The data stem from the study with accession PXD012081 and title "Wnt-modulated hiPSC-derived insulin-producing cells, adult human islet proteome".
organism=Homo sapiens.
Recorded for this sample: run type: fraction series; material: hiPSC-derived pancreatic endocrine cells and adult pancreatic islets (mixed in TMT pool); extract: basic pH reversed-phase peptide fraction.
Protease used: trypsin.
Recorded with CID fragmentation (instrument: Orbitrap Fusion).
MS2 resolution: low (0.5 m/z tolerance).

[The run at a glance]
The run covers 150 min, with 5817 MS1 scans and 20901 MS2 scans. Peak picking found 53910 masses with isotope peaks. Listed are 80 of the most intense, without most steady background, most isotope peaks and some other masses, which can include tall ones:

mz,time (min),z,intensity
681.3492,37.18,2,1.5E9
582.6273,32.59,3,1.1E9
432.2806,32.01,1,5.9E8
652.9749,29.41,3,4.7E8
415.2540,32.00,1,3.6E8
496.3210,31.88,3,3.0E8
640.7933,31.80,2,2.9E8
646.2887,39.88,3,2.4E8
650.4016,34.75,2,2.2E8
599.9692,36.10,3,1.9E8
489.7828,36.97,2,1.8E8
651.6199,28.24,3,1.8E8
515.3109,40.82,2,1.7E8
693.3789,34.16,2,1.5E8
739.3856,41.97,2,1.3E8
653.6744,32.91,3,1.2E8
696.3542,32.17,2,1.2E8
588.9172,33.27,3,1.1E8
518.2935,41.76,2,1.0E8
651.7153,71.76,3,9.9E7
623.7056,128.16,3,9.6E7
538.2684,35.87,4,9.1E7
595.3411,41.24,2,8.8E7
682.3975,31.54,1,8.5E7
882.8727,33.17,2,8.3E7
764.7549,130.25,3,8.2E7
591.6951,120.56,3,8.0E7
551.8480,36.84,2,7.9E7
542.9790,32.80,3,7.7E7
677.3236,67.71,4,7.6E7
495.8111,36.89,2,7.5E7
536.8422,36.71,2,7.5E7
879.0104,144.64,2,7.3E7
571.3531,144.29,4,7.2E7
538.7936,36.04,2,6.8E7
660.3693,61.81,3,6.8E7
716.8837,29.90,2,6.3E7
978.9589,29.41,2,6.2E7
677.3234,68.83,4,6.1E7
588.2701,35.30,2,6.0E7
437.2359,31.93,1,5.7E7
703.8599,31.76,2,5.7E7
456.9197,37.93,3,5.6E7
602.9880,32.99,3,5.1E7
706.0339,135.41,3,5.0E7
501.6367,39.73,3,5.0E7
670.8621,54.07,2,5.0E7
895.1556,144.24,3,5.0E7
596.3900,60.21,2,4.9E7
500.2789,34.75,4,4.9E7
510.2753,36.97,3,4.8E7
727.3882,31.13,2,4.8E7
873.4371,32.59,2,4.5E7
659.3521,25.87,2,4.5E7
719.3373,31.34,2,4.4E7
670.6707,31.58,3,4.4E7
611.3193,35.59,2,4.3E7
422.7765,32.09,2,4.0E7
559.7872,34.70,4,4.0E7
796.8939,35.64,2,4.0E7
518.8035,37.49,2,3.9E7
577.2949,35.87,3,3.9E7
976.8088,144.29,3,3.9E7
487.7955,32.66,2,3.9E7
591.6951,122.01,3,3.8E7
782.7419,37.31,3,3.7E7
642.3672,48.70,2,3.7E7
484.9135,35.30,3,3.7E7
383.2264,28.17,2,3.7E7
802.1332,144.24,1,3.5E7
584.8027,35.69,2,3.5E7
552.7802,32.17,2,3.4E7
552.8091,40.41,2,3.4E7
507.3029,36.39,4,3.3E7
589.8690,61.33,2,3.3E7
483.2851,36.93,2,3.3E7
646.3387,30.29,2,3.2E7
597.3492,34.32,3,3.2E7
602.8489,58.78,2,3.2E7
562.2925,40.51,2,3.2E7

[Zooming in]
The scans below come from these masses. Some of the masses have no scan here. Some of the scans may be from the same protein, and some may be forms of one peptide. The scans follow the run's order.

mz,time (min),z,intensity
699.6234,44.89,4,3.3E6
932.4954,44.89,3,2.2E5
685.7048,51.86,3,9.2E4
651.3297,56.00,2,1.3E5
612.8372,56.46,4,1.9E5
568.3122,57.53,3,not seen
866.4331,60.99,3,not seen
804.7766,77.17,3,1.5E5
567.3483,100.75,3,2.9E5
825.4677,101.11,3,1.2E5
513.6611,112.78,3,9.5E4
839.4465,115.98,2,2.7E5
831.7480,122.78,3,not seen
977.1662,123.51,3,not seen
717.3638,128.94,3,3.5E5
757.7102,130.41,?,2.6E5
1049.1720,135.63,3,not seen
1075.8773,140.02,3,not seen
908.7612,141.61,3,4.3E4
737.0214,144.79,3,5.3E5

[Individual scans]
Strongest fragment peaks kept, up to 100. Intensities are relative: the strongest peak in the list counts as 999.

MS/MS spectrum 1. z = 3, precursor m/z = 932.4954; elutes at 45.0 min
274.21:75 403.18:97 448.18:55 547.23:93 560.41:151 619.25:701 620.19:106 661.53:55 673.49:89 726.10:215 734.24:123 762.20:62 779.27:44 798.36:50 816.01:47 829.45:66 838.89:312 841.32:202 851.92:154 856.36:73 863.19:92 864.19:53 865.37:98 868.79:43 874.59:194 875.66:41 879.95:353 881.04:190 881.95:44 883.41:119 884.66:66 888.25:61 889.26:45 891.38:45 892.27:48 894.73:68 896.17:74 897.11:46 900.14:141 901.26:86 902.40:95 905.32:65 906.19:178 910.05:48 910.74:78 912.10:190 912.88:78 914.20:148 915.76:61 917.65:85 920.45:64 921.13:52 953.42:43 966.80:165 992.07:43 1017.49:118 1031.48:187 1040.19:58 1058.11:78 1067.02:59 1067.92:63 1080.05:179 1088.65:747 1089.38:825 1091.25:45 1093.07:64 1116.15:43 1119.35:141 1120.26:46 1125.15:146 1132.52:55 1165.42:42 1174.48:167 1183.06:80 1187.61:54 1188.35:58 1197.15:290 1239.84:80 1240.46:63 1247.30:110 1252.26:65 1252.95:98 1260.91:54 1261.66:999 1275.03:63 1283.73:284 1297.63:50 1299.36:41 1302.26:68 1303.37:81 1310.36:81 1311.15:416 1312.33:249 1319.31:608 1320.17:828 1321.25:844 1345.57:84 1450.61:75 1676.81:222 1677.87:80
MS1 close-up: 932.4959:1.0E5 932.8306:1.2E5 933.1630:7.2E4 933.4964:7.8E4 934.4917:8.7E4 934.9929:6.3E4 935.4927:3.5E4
Best match: [TMT6plex]-SMVNTK[TMT6plex]PEK[TMT6plex]TEEDSEEVR 99%
From: Hsp90 co-chaperone Cdc37 (CDC37, Q16543)
Fragment annotation: b16^2+ at 1261.66 | b13^2+ at 1089.38 | y5 at 619.25 | b17^2+ at 1311.15 | y12^2+ at 838.89 | b15^2+ at 1197.15 | y12 at 1676.81 | y10^2+ at 726.10 | b17^3+ at 874.59 | b12^2+ at 1031.48 | b13-H2O^2+ at 1080.05 | y16^2+ at 1174.48 | b9^2+ at 851.92 | b6^2+ at 560.41 | y15^2+ at 1125.15 | y6 at 734.24 | y13^2+ at 1017.49 | y5 M+1 at 620.19 | y3 at 403.18 | b10^2+ at 902.40 | b3 or y9^2+ at 547.23 | y7 at 863.19 | b8^2+ at 673.49 | b8 at 1345.57 | y12 M+1 at 1677.87 | y2 at 274.21 | y10 at 1450.61 | b5 at 762.20 | b4 at 661.53 | b2 at 448.18 | b14^2+ at 1132.52 | y7 M+1 at 864.19

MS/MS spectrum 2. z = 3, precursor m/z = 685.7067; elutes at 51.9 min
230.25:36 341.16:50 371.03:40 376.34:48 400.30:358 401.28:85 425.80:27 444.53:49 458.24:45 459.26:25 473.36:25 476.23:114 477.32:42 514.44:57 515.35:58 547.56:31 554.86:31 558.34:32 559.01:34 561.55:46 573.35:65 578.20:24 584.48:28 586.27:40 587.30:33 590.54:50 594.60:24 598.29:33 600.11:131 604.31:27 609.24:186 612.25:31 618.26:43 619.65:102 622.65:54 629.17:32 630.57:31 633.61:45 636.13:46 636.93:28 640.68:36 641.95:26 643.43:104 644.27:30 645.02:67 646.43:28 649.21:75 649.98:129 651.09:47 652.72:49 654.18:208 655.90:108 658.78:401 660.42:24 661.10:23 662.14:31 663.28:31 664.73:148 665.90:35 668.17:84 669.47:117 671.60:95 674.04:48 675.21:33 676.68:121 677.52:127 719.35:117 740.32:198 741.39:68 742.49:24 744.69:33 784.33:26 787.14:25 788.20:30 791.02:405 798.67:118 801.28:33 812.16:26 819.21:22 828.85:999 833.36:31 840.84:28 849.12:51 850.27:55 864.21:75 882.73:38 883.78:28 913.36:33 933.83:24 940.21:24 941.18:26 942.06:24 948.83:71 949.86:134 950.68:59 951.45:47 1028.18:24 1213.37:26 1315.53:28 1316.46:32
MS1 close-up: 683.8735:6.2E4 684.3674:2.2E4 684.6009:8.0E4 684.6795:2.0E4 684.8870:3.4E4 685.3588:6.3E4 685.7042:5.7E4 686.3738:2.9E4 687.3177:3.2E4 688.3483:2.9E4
Best match: [TMT6plex]-RQC[Carbamidomethyl]LQLSTVPGADPQR 85%
From: Mitochondrial protein C2orf69 (C2orf69, Q8N8R5)
Fragment annotation: b13^2+ at 828.85 | b9^2+ at 658.78 | y3 at 400.30 | y7 at 740.32 | b8^2+ at 609.24 | b8-H2O^2+ at 600.11 | y6 at 643.43 | y3 M+1 at 401.28 | y7 M+1 at 741.39 | y4 at 515.35 | y5 at 586.27 | y6 M+1 at 644.27 | a3 at 646.43

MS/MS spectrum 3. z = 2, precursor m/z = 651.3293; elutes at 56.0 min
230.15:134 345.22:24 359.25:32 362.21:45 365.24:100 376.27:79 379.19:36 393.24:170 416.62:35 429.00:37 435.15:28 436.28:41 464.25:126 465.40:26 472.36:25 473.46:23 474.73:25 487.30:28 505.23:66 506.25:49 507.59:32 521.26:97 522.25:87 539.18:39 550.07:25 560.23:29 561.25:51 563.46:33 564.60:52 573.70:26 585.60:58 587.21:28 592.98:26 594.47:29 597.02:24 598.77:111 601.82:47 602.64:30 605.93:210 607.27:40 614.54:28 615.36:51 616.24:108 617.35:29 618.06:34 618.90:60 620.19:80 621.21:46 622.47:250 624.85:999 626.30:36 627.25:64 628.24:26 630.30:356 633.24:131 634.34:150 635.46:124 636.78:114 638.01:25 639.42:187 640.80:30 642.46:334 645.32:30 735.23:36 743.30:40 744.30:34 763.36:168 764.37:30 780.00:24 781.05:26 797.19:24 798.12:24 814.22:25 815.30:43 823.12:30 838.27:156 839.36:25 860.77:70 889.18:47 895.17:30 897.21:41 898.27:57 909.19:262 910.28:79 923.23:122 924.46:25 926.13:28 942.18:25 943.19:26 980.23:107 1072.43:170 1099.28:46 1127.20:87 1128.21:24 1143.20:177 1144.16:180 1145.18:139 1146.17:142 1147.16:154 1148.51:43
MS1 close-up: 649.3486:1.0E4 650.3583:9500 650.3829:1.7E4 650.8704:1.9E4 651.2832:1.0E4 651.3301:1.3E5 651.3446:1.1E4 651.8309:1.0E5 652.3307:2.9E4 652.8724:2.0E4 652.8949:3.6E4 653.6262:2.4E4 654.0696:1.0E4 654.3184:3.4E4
Best match: [TMT6plex]-YAGEIC[Carbamidomethyl]GFR 98%
From: Calsyntenin-3 (CLSTN3, Q9BQT9)
Fragment annotation: parent-H2O^2+ at 642.46 | y8 at 909.19 | b1 at 393.24 | b5 at 763.36 | y7 at 838.27 | b2 at 464.25 | b6 at 923.23 | b7 at 980.23 | a1 at 365.24 | b3 at 521.26 | y8 M+1 at 910.28 | a2 at 436.28 | y4 at 539.18 | y3 at 379.19 | b2 M+1 at 465.40 | y7 M+1 at 839.36

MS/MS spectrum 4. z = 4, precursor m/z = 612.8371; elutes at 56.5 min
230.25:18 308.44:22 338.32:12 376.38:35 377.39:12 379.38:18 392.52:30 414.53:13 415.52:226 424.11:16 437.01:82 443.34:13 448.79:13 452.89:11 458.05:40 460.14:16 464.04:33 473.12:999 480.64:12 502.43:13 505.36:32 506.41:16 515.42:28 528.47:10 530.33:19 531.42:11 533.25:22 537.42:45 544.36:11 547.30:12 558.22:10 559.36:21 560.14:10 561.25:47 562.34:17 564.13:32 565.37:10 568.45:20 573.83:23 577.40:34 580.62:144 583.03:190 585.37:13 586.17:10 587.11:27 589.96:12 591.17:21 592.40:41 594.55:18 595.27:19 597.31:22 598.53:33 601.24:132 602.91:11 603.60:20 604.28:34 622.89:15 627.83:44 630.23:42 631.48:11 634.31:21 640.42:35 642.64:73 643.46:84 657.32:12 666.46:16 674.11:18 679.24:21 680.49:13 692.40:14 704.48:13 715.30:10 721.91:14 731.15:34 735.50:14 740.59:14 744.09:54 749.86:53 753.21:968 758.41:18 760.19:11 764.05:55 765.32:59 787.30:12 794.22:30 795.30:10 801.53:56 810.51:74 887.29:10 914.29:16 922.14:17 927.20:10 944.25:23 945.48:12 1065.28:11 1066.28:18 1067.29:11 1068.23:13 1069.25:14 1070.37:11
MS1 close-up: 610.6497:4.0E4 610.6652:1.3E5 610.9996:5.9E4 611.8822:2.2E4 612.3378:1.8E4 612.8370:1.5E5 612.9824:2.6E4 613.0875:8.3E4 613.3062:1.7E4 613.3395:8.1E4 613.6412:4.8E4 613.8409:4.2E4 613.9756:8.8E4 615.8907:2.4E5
Best match: [TMT6plex]-TQRVDDPQDVFK[TMT6plex]PTTSR 99%
From: SUN domain-containing protein 1 (SUN1, O94901)
Fragment annotation: b6^2+ at 473.12 | y11^2+ at 753.21 | b5^2+ at 415.52 | y8^2+ at 583.03 | y12^2+ at 810.51 | y5 at 561.25 | y9^2+ at 640.42 | b3-H2O at 597.31 | y5 M+1 at 562.34

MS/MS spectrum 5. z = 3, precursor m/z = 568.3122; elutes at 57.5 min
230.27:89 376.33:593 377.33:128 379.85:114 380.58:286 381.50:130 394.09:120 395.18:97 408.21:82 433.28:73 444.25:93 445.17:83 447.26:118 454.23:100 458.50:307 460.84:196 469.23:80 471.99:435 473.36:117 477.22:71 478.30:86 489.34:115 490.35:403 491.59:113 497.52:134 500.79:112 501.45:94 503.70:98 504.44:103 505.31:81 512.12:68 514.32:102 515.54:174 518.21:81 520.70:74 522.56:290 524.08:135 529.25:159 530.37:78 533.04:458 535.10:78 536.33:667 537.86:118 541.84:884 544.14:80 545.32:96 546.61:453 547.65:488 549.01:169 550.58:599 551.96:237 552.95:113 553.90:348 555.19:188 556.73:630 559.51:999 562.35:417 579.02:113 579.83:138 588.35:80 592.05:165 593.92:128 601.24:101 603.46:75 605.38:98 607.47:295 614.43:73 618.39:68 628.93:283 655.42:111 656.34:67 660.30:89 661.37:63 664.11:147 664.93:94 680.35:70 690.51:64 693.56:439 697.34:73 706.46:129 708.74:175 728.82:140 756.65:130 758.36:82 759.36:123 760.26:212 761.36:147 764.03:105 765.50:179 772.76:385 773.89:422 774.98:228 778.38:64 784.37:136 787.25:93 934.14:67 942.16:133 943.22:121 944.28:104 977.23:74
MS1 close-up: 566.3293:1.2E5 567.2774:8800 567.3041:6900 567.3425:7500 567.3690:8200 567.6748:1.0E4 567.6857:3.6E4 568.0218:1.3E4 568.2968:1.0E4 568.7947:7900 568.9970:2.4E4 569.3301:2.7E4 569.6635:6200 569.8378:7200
Best match: [TMT6plex]-SC[Carbamidomethyl]DPPGVTGLNK[TMT6plex] 99%
From: SAM and SH3 domain-containing protein 1 (SASH1, O94885)
Fragment annotation: b9-H2O^2+ at 541.84 | y9^2+ at 556.73 | b9^2+ at 550.58 | y1 at 376.33 | b7^2+ at 471.99 | parent-H2O^3+ at 562.35 | y2 at 490.35 | b10^2+ at 607.47 | b8^2+ at 522.56 | y1 M+1 at 377.33 | y4 at 660.30 | y3 at 603.46 | b2 at 477.22

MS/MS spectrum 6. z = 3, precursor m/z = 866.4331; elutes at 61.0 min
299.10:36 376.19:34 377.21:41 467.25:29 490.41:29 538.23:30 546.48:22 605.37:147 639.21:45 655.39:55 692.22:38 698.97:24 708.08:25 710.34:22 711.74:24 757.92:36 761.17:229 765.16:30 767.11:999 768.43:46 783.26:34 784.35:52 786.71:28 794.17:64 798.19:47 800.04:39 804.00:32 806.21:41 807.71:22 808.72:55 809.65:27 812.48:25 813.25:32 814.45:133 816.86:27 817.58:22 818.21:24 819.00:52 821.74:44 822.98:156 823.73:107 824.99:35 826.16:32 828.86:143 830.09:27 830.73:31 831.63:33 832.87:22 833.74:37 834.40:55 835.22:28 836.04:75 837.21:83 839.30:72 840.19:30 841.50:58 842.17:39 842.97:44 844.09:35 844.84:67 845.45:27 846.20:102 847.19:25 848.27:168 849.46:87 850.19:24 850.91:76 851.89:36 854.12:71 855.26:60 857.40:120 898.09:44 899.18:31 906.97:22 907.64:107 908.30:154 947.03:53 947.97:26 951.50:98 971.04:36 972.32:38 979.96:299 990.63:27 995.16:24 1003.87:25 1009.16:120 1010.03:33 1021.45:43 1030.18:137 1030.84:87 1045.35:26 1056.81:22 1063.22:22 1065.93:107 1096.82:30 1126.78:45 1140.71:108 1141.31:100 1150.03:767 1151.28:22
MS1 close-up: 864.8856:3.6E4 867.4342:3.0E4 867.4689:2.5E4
Best match: [Acetyl]-AGQPAATGSPSADK[TMT6plex]DGMEPNVVAR 90%
From: Protein C3orf33 (C3orf33, Q6P1S2)
Fragment annotation: y21^3+ at 767.11 | y21^2+ at 1150.03 | y17^2+ at 979.96 | y15^2+ at 908.30 | y23^3+ at 828.86 | y19^2+ at 1065.93 | b17^2+ at 907.64 | y21-H2O^2+ at 1141.31 | y16^2+ at 951.50 | y18^2+ at 1030.84 | y6 at 655.39 | y7 at 784.35 | b3 at 299.10 | b6 at 538.23 | b5 at 467.25

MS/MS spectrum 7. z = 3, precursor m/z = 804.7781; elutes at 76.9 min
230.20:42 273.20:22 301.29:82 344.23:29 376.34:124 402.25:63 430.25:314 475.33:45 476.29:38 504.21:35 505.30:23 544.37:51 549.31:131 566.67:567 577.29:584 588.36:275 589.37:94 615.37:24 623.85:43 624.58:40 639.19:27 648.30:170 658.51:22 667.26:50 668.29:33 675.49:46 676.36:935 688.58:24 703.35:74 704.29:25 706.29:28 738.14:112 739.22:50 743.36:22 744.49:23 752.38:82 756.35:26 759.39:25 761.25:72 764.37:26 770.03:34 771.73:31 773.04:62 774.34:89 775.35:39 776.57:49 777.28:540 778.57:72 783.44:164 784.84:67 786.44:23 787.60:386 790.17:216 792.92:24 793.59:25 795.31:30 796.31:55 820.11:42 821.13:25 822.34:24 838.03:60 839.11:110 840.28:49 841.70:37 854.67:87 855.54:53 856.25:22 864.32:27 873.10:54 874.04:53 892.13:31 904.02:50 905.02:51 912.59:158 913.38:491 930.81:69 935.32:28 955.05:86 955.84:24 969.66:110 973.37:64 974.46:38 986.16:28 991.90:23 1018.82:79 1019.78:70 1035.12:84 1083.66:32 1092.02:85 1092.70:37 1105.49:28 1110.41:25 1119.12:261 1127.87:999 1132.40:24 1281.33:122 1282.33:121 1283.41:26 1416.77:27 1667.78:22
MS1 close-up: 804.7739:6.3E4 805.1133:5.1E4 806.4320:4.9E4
Best match: [TMT6plex]-NC[Carbamidomethyl]YATPTEDK[TMT6plex]ADLVK[TMT6plex] 90%
From: Pancreatic secretory granule membrane major glycoprotein GP2 (GP2, P55259)
Fragment annotation: y6^2+ at 566.67 | b12^2+ at 913.38 | y10^2+ at 787.60 | y3 at 588.36 | y1 at 376.34 | b9 at 1281.33 | b9 M+1 at 1282.33 | b4 at 738.14 | b13^2+ at 969.66 | b5 at 839.11 | y3 M+1 at 589.37 | y5 at 774.34 | y13^2+ at 955.05 | y14^2+ at 1035.12 | y4 at 703.35 | y11^2+ at 838.03 | b3 at 667.26 | b4 M+1 at 739.22 | b5 M+1 at 840.28 | y2 at 475.33 | y7^2+ at 623.85 | y5 M+1 at 775.35 | b2 at 504.21 | b1 at 344.23 | a3 at 639.19 | y5-H2O at 756.35 | y4 M+1 at 704.29

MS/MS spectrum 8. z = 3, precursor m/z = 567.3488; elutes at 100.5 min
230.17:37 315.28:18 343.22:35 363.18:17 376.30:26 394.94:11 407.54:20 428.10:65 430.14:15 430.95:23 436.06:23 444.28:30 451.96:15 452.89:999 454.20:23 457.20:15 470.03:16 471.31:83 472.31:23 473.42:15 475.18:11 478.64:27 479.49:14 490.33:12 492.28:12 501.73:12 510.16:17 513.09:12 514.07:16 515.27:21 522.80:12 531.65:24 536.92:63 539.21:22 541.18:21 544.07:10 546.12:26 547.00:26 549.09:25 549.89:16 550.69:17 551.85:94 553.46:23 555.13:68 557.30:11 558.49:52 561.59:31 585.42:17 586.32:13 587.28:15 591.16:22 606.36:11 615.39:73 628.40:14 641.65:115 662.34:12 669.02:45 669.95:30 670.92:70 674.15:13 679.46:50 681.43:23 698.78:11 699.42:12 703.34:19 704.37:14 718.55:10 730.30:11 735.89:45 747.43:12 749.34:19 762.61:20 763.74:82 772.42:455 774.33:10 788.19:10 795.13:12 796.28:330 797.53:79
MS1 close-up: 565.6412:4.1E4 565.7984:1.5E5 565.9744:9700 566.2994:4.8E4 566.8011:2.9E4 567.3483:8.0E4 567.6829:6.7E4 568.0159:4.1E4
Best match: [TMT6plex]-IQPLDVC[Carbamidomethyl]IK[TMT6plex]R 90%
From: Pogo transposable element with ZNF domain (POGZ, Q7Z3K3)
Fragment annotation: y5^2+ at 452.89 | b5 at 796.28 | b2 at 471.31 | b9^2+ at 763.74 | y8^2+ at 615.39 | y9^2+ at 679.46 | b1 at 343.22 | b4 at 681.43 | b2 M+1 at 472.31

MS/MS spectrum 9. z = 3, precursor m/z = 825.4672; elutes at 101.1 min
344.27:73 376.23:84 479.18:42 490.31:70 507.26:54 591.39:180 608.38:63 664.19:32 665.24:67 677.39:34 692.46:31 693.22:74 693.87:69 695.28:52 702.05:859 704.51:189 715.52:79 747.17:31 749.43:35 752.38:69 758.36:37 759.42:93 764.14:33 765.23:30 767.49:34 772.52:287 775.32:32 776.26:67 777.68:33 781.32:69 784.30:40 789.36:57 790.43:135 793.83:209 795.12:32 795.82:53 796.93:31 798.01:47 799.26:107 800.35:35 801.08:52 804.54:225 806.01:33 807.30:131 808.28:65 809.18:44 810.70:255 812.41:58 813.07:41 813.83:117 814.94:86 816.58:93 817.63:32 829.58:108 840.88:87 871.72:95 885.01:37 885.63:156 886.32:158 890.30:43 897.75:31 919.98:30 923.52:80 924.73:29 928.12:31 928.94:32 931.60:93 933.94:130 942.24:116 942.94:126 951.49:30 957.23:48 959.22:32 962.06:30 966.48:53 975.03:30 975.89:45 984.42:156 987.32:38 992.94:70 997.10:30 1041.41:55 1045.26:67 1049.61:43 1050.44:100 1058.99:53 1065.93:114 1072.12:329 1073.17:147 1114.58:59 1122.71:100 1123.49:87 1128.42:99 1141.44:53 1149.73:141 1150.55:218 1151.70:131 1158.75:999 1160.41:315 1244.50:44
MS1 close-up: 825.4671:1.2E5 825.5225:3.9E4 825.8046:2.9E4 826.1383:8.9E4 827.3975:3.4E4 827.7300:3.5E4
Best match: [TMT6plex]-NYTSVYDK[TMT6plex]NNLLTNK[TMT6plex] 99%
From: Guanine deaminase (GDA, Q9Y2T3)
Fragment annotation: y8^2+ at 702.05 | b9^2+ at 772.52 | y4 at 704.51 | y3 at 591.39 | b11^2+ at 886.32 | b12^2+ at 942.94 | y14^2+ at 1065.93 | b10^2+ at 829.58 | b14^2+ at 1050.44 | y6 at 931.60 | y9^2+ at 759.42 | y10^2+ at 840.88 | y1 at 376.23 | b1 at 344.27 | b3 at 608.38 | b2 at 507.26 | b4 at 695.28 | b4-H2O at 677.39

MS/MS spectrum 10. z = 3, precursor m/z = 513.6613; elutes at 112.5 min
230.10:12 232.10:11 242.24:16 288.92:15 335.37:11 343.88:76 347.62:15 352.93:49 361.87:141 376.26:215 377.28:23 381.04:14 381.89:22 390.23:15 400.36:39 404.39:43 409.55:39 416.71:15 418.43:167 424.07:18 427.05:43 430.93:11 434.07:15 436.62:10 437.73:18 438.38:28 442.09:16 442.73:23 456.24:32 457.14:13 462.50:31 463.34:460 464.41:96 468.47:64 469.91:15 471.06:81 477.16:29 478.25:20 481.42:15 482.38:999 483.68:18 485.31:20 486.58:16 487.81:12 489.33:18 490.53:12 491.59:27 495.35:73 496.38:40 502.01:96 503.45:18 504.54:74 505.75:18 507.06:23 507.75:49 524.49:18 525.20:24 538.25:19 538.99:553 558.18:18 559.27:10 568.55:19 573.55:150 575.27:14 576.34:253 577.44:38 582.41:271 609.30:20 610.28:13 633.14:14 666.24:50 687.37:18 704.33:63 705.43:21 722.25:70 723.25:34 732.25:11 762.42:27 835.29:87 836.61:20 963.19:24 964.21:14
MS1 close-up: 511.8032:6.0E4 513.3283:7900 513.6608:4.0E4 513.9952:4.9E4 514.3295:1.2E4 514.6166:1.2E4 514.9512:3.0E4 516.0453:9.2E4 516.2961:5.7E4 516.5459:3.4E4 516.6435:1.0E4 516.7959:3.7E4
Best match: [TMT6plex]-HLEILQLSK[TMT6plex] 99%
From: Leucine-rich repeat-containing protein 4B (LRRC4B, Q9NT99)
Fragment annotation: b6^2+ at 482.38 | b7^2+ at 538.99 | y2 at 463.34 | b8^2+ at 582.41 | y3 at 576.34 | y1 at 376.26 | b5^2+ at 418.43 | b8-H2O^2+ at 573.55 | b4^2+ at 361.87 | y2 M+1 at 464.41 | b5 at 835.29 | b4 at 722.25 | y3 M+1 at 577.44 | b4 M+1 at 723.25 | y1 M+1 at 377.28 | b3 at 609.30

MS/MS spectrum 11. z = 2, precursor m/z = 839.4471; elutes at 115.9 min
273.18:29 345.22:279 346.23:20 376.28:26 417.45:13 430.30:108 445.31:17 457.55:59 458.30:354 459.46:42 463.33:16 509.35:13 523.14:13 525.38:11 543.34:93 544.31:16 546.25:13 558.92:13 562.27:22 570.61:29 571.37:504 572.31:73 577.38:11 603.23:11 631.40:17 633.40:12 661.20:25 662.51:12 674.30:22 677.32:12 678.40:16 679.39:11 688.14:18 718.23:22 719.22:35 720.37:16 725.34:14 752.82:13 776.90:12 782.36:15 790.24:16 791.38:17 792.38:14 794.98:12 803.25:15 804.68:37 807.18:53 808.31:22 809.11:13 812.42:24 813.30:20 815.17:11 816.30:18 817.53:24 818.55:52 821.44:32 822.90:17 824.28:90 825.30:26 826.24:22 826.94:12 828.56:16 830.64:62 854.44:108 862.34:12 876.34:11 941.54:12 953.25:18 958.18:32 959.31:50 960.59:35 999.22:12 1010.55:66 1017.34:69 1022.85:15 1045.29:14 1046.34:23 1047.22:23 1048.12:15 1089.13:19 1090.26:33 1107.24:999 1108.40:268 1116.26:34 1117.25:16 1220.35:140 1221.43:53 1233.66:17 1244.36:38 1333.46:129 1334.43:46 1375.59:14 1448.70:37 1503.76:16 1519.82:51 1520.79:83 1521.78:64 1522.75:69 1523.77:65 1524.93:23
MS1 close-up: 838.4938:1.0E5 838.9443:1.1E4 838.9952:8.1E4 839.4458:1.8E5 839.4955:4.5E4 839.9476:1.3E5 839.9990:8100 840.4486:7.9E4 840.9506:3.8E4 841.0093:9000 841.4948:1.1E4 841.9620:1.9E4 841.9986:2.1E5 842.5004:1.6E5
Best match: [TMT6plex]-DLLPGEYVQMAGR 99%
From: Superkiller complex protein 2 (SKIC2, Q15477)
Fragment annotation: y10 at 1107.24 | b3 at 571.37 | b2 at 458.30 | b1 at 345.22 | y10 M+1 at 1108.40 | y11 at 1220.35 | y12 at 1333.46 | a2 at 430.30 | b6 at 854.44 | a3 at 543.34 | y7 at 824.28 | b3 M+1 at 572.31 | b7 at 1017.34 | y9 at 1010.55 | y11 M+1 at 1221.43 | y7-NH3 at 807.18 | y12 M+1 at 1334.43 | b2 M+1 at 459.46 | y7 M+1 at 825.30 | y6 at 661.20 | y5 at 562.27 | y7-NH3 M+1 at 808.31

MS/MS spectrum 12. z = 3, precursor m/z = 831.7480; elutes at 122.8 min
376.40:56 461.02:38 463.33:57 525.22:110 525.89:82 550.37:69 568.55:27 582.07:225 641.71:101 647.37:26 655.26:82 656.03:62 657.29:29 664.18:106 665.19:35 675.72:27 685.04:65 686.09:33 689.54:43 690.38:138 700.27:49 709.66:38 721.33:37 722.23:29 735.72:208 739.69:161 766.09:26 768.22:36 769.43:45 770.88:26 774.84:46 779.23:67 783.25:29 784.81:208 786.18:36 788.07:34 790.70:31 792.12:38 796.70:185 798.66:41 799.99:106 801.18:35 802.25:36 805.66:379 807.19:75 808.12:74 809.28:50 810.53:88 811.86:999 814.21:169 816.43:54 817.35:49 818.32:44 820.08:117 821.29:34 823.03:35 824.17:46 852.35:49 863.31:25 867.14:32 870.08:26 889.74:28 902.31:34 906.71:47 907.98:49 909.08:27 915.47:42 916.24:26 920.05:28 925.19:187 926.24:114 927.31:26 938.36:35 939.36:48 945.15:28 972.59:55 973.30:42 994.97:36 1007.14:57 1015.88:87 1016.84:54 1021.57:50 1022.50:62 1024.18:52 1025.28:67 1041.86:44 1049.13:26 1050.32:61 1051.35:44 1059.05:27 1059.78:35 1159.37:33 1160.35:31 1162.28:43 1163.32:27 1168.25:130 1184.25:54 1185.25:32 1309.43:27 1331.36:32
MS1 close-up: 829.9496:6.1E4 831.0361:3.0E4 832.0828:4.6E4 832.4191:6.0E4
Best match: [TMT6plex]-LYGHGYEIFC[Carbamidomethyl]VTC[Carbamidomethyl]NSSK[TMT6plex] 99%
From: Elongator complex protein 2 (ELP2, Q6IA86)
Fragment annotation: b8^2+ at 582.07 | b11^2+ at 784.81 | b10^2+ at 735.72 | y6 at 925.19 | y6 M+1 at 926.24 | b7^2+ at 525.22 | y4 at 664.18 | b15^2+ at 1015.88 | b9^2+ at 655.26 | b4 at 700.27 | y5 at 824.17 | y4 M+1 at 665.19

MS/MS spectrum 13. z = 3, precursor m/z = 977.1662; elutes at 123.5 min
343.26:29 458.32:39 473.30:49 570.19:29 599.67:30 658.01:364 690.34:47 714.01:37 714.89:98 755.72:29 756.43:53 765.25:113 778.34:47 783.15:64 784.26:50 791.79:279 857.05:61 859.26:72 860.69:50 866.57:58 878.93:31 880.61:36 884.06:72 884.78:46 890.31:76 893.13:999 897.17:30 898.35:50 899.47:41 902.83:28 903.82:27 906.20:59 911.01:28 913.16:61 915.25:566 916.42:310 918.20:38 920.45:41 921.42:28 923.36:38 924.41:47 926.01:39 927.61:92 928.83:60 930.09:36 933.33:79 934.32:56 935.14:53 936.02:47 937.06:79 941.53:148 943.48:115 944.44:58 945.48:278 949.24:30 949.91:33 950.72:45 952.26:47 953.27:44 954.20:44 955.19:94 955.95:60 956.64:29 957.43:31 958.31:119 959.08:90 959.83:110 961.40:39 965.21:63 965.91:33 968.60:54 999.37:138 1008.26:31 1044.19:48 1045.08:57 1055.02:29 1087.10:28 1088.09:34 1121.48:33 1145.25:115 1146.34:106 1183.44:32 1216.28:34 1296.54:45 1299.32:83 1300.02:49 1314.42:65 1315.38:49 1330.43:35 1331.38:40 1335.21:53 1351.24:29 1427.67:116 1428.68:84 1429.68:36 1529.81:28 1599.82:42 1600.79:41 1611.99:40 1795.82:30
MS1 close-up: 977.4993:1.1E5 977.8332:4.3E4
Best match: [TMT6plex]-GDEEAQVENLITANATEPQK[TMT6plex]AEN 99%
From: FXYD domain-containing ion transport regulator 6 (FXYD6, Q9H0Q3)
Fragment annotation: b15^2+ at 893.13 | y6 at 915.25 | b10^2+ at 658.01 | y6 M+1 at 916.42 | b13-H2O^2+ or b13-NH3^2+ at 791.79 | b17-H2O^2+ or b17-NH3^2+ at 999.37 | b7 at 958.31 | b11 at 1427.67 | b16^2+ at 943.48 | y8 at 1145.25 | b12^2+ at 765.25 | b11 M+1 at 1428.68 | b20^2+ at 1299.32 | b6 at 859.26 | b10 at 1314.42 | y6-NH3 at 898.35 | b10 M+1 at 1315.38 | y4 at 690.34 | b10-H2O at 1296.54 | b13 at 1599.82 | b13 M+1 at 1600.79 | y10 at 1330.43 | b9-H2O at 1183.44

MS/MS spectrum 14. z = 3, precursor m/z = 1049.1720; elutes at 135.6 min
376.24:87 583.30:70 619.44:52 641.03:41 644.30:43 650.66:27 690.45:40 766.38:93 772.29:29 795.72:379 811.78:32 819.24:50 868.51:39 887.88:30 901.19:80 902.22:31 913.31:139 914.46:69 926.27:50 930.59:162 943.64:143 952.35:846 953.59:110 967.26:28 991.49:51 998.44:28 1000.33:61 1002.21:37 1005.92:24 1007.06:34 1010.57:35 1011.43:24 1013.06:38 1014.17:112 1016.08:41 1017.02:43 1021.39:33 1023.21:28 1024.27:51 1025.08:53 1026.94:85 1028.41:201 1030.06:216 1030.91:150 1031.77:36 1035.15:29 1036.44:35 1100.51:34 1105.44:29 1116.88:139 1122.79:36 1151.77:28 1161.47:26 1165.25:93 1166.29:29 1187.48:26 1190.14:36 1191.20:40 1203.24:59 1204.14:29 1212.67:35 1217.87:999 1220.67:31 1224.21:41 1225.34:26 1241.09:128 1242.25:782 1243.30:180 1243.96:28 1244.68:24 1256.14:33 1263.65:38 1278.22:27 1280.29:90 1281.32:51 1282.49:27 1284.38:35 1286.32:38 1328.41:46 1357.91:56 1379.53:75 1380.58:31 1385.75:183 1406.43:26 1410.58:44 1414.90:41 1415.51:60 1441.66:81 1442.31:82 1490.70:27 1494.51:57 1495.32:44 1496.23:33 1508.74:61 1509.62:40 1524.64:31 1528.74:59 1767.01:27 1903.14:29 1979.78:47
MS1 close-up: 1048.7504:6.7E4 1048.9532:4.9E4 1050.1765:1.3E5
Best match: [TMT6plex]-SPTEQEEPDPANLEVDHDFFQDK[TMT6plex] 99%
From: FAD-dependent oxidoreductase domain-containing protein 1 (FOXRED1, Q96CU9)
Fragment annotation: y14^2+ at 952.35 | b9 at 1242.25 | b7 at 1030.06 | y6 at 1028.41 | b22^2+ at 1385.75 | b9 M+1 at 1243.30 | b7 M+1 at 1030.91 | y22^3+ or y14-H2O^2+ at 943.64 | y5 at 913.31 | b18^2+ at 1116.88 | y4 at 766.38 | y7 at 1165.25 | y8 at 1280.29 | y1 at 376.24 | b6 at 901.19 | y9 at 1379.53 | y5 M+1 at 914.46 | y10 at 1508.74 | y8 M+1 at 1281.32 | b13^2+ at 819.24 | b11 at 1410.58 | b4 at 644.30 | y22^2+ at 1414.90 | y10 M+1 at 1509.62 | y12^2+ at 868.51 | y17^2+ at 1122.79 | b12 at 1524.64 | b6 M+1 at 902.22 | y9 M+1 at 1380.58 | y7 M+1 at 1166.29 | b5 at 772.29 | y18^2+ at 1187.48

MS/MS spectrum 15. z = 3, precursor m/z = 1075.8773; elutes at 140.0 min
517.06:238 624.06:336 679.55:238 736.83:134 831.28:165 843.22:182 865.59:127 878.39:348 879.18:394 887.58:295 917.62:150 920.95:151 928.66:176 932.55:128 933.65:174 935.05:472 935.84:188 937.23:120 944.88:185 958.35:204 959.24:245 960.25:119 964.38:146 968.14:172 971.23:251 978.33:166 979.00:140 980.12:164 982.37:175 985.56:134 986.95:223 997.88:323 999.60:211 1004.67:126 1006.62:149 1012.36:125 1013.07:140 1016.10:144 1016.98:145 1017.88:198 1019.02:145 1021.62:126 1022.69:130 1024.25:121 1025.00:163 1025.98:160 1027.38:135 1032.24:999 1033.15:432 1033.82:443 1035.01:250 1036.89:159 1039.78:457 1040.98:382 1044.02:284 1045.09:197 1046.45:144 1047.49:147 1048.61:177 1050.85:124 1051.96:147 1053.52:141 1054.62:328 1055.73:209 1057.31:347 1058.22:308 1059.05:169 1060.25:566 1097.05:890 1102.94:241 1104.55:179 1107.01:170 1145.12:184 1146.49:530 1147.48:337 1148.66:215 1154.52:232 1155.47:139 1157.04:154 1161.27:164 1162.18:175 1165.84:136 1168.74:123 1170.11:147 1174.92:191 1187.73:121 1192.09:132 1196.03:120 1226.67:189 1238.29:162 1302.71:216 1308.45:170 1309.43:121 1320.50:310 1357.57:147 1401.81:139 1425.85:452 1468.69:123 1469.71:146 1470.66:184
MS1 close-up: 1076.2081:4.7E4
Best match: unknown

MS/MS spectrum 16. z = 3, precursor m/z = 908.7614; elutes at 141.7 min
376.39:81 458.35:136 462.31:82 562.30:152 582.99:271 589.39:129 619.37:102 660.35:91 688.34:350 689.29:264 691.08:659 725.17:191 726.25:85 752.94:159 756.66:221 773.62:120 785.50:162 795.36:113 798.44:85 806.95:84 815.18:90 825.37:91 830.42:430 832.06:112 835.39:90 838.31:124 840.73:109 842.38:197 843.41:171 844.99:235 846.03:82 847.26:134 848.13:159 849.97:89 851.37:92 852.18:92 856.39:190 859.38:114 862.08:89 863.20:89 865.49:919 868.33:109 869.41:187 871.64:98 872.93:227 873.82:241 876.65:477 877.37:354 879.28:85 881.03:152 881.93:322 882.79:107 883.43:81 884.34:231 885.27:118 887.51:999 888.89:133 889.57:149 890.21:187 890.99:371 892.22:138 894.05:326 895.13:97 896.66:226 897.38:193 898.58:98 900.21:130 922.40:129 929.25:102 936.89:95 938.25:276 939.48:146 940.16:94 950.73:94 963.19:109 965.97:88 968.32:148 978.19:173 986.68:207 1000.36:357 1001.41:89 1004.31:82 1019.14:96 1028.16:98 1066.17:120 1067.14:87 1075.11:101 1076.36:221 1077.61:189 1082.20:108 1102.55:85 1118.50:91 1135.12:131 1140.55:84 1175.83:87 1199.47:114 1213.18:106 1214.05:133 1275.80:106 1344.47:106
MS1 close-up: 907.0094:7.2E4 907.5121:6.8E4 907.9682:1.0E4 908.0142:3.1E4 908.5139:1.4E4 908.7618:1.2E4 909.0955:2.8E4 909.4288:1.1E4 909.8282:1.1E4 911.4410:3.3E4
Best match: [TMT6plex]-LDMVPHLETDMM[Oxidation]QGGVYGSGGER 85% or [TMT6plex]-LDMVPHLETDM[Oxidation]MQGGVYGSGGER 15%
From: A-kinase anchor protein 8-like (AKAP8L, Q9ULX6)
Fragment annotation (first sequence): b10^2+ at 691.08 | b16^2+ at 1000.36 | b4 at 688.34 | b13^2+ at 894.05 | y10 at 938.25 | y7 at 725.17 | y6 at 562.30 | b6 or b14^2+ at 922.40 | b17^2+ at 1082.20 | y13 at 1344.47 | b22^2+ at 1275.80 | y19^2+ at 1019.14 | y7 M+1 at 726.25

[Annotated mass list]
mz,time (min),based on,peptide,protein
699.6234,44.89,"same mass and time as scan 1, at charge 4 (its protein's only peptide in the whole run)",[TMT6plex]-SMVNTK[TMT6plex]PEK[TMT6plex]TEEDSEEVR,CDC37 (rests on one peptide)
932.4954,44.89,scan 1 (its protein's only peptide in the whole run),[TMT6plex]-SMVNTK[TMT6plex]PEK[TMT6plex]TEEDSEEVR,CDC37 (rests on one peptide)
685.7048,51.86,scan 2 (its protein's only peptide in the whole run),[TMT6plex]-RQC[Carbamidomethyl]LQLSTVPGADPQR,C2orf69 (rests on one peptide)
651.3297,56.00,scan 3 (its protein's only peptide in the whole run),[TMT6plex]-YAGEIC[Carbamidomethyl]GFR,CLSTN3 (rests on one peptide)
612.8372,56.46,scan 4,[TMT6plex]-TQRVDDPQDVFK[TMT6plex]PTTSR,SUN1
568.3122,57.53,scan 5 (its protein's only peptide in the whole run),[TMT6plex]-SC[Carbamidomethyl]DPPGVTGLNK[TMT6plex],SASH1 (rests on one peptide)
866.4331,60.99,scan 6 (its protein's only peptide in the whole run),[Acetyl]-AGQPAATGSPSADK[TMT6plex]DGMEPNVVAR,C3orf33 (rests on one peptide)
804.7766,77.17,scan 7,[TMT6plex]-NC[Carbamidomethyl]YATPTEDK[TMT6plex]ADLVK[TMT6plex],GP2
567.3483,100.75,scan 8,[TMT6plex]-IQPLDVC[Carbamidomethyl]IK[TMT6plex]R,POGZ
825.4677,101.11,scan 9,[TMT6plex]-NYTSVYDK[TMT6plex]NNLLTNK[TMT6plex],GDA
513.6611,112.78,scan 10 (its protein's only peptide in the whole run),[TMT6plex]-HLEILQLSK[TMT6plex],LRRC4B (rests on one peptide)
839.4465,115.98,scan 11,[TMT6plex]-DLLPGEYVQMAGR,SKIC2
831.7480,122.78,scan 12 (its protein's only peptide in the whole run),[TMT6plex]-LYGHGYEIFC[Carbamidomethyl]VTC[Carbamidomethyl]NSSK[TMT6plex],ELP2 (rests on one peptide)
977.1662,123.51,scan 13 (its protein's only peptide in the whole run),[TMT6plex]-GDEEAQVENLITANATEPQK[TMT6plex]AEN,FXYD6 (rests on one peptide)
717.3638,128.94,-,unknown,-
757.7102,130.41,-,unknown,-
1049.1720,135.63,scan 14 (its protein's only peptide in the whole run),[TMT6plex]-SPTEQEEPDPANLEVDHDFFQDK[TMT6plex],FOXRED1 (rests on one peptide)
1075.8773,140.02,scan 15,unknown,-
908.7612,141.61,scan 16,[TMT6plex]-LDMVPHLETDMM[Oxidation]QGGVYGSGGER (site uncertain),AKAP8L
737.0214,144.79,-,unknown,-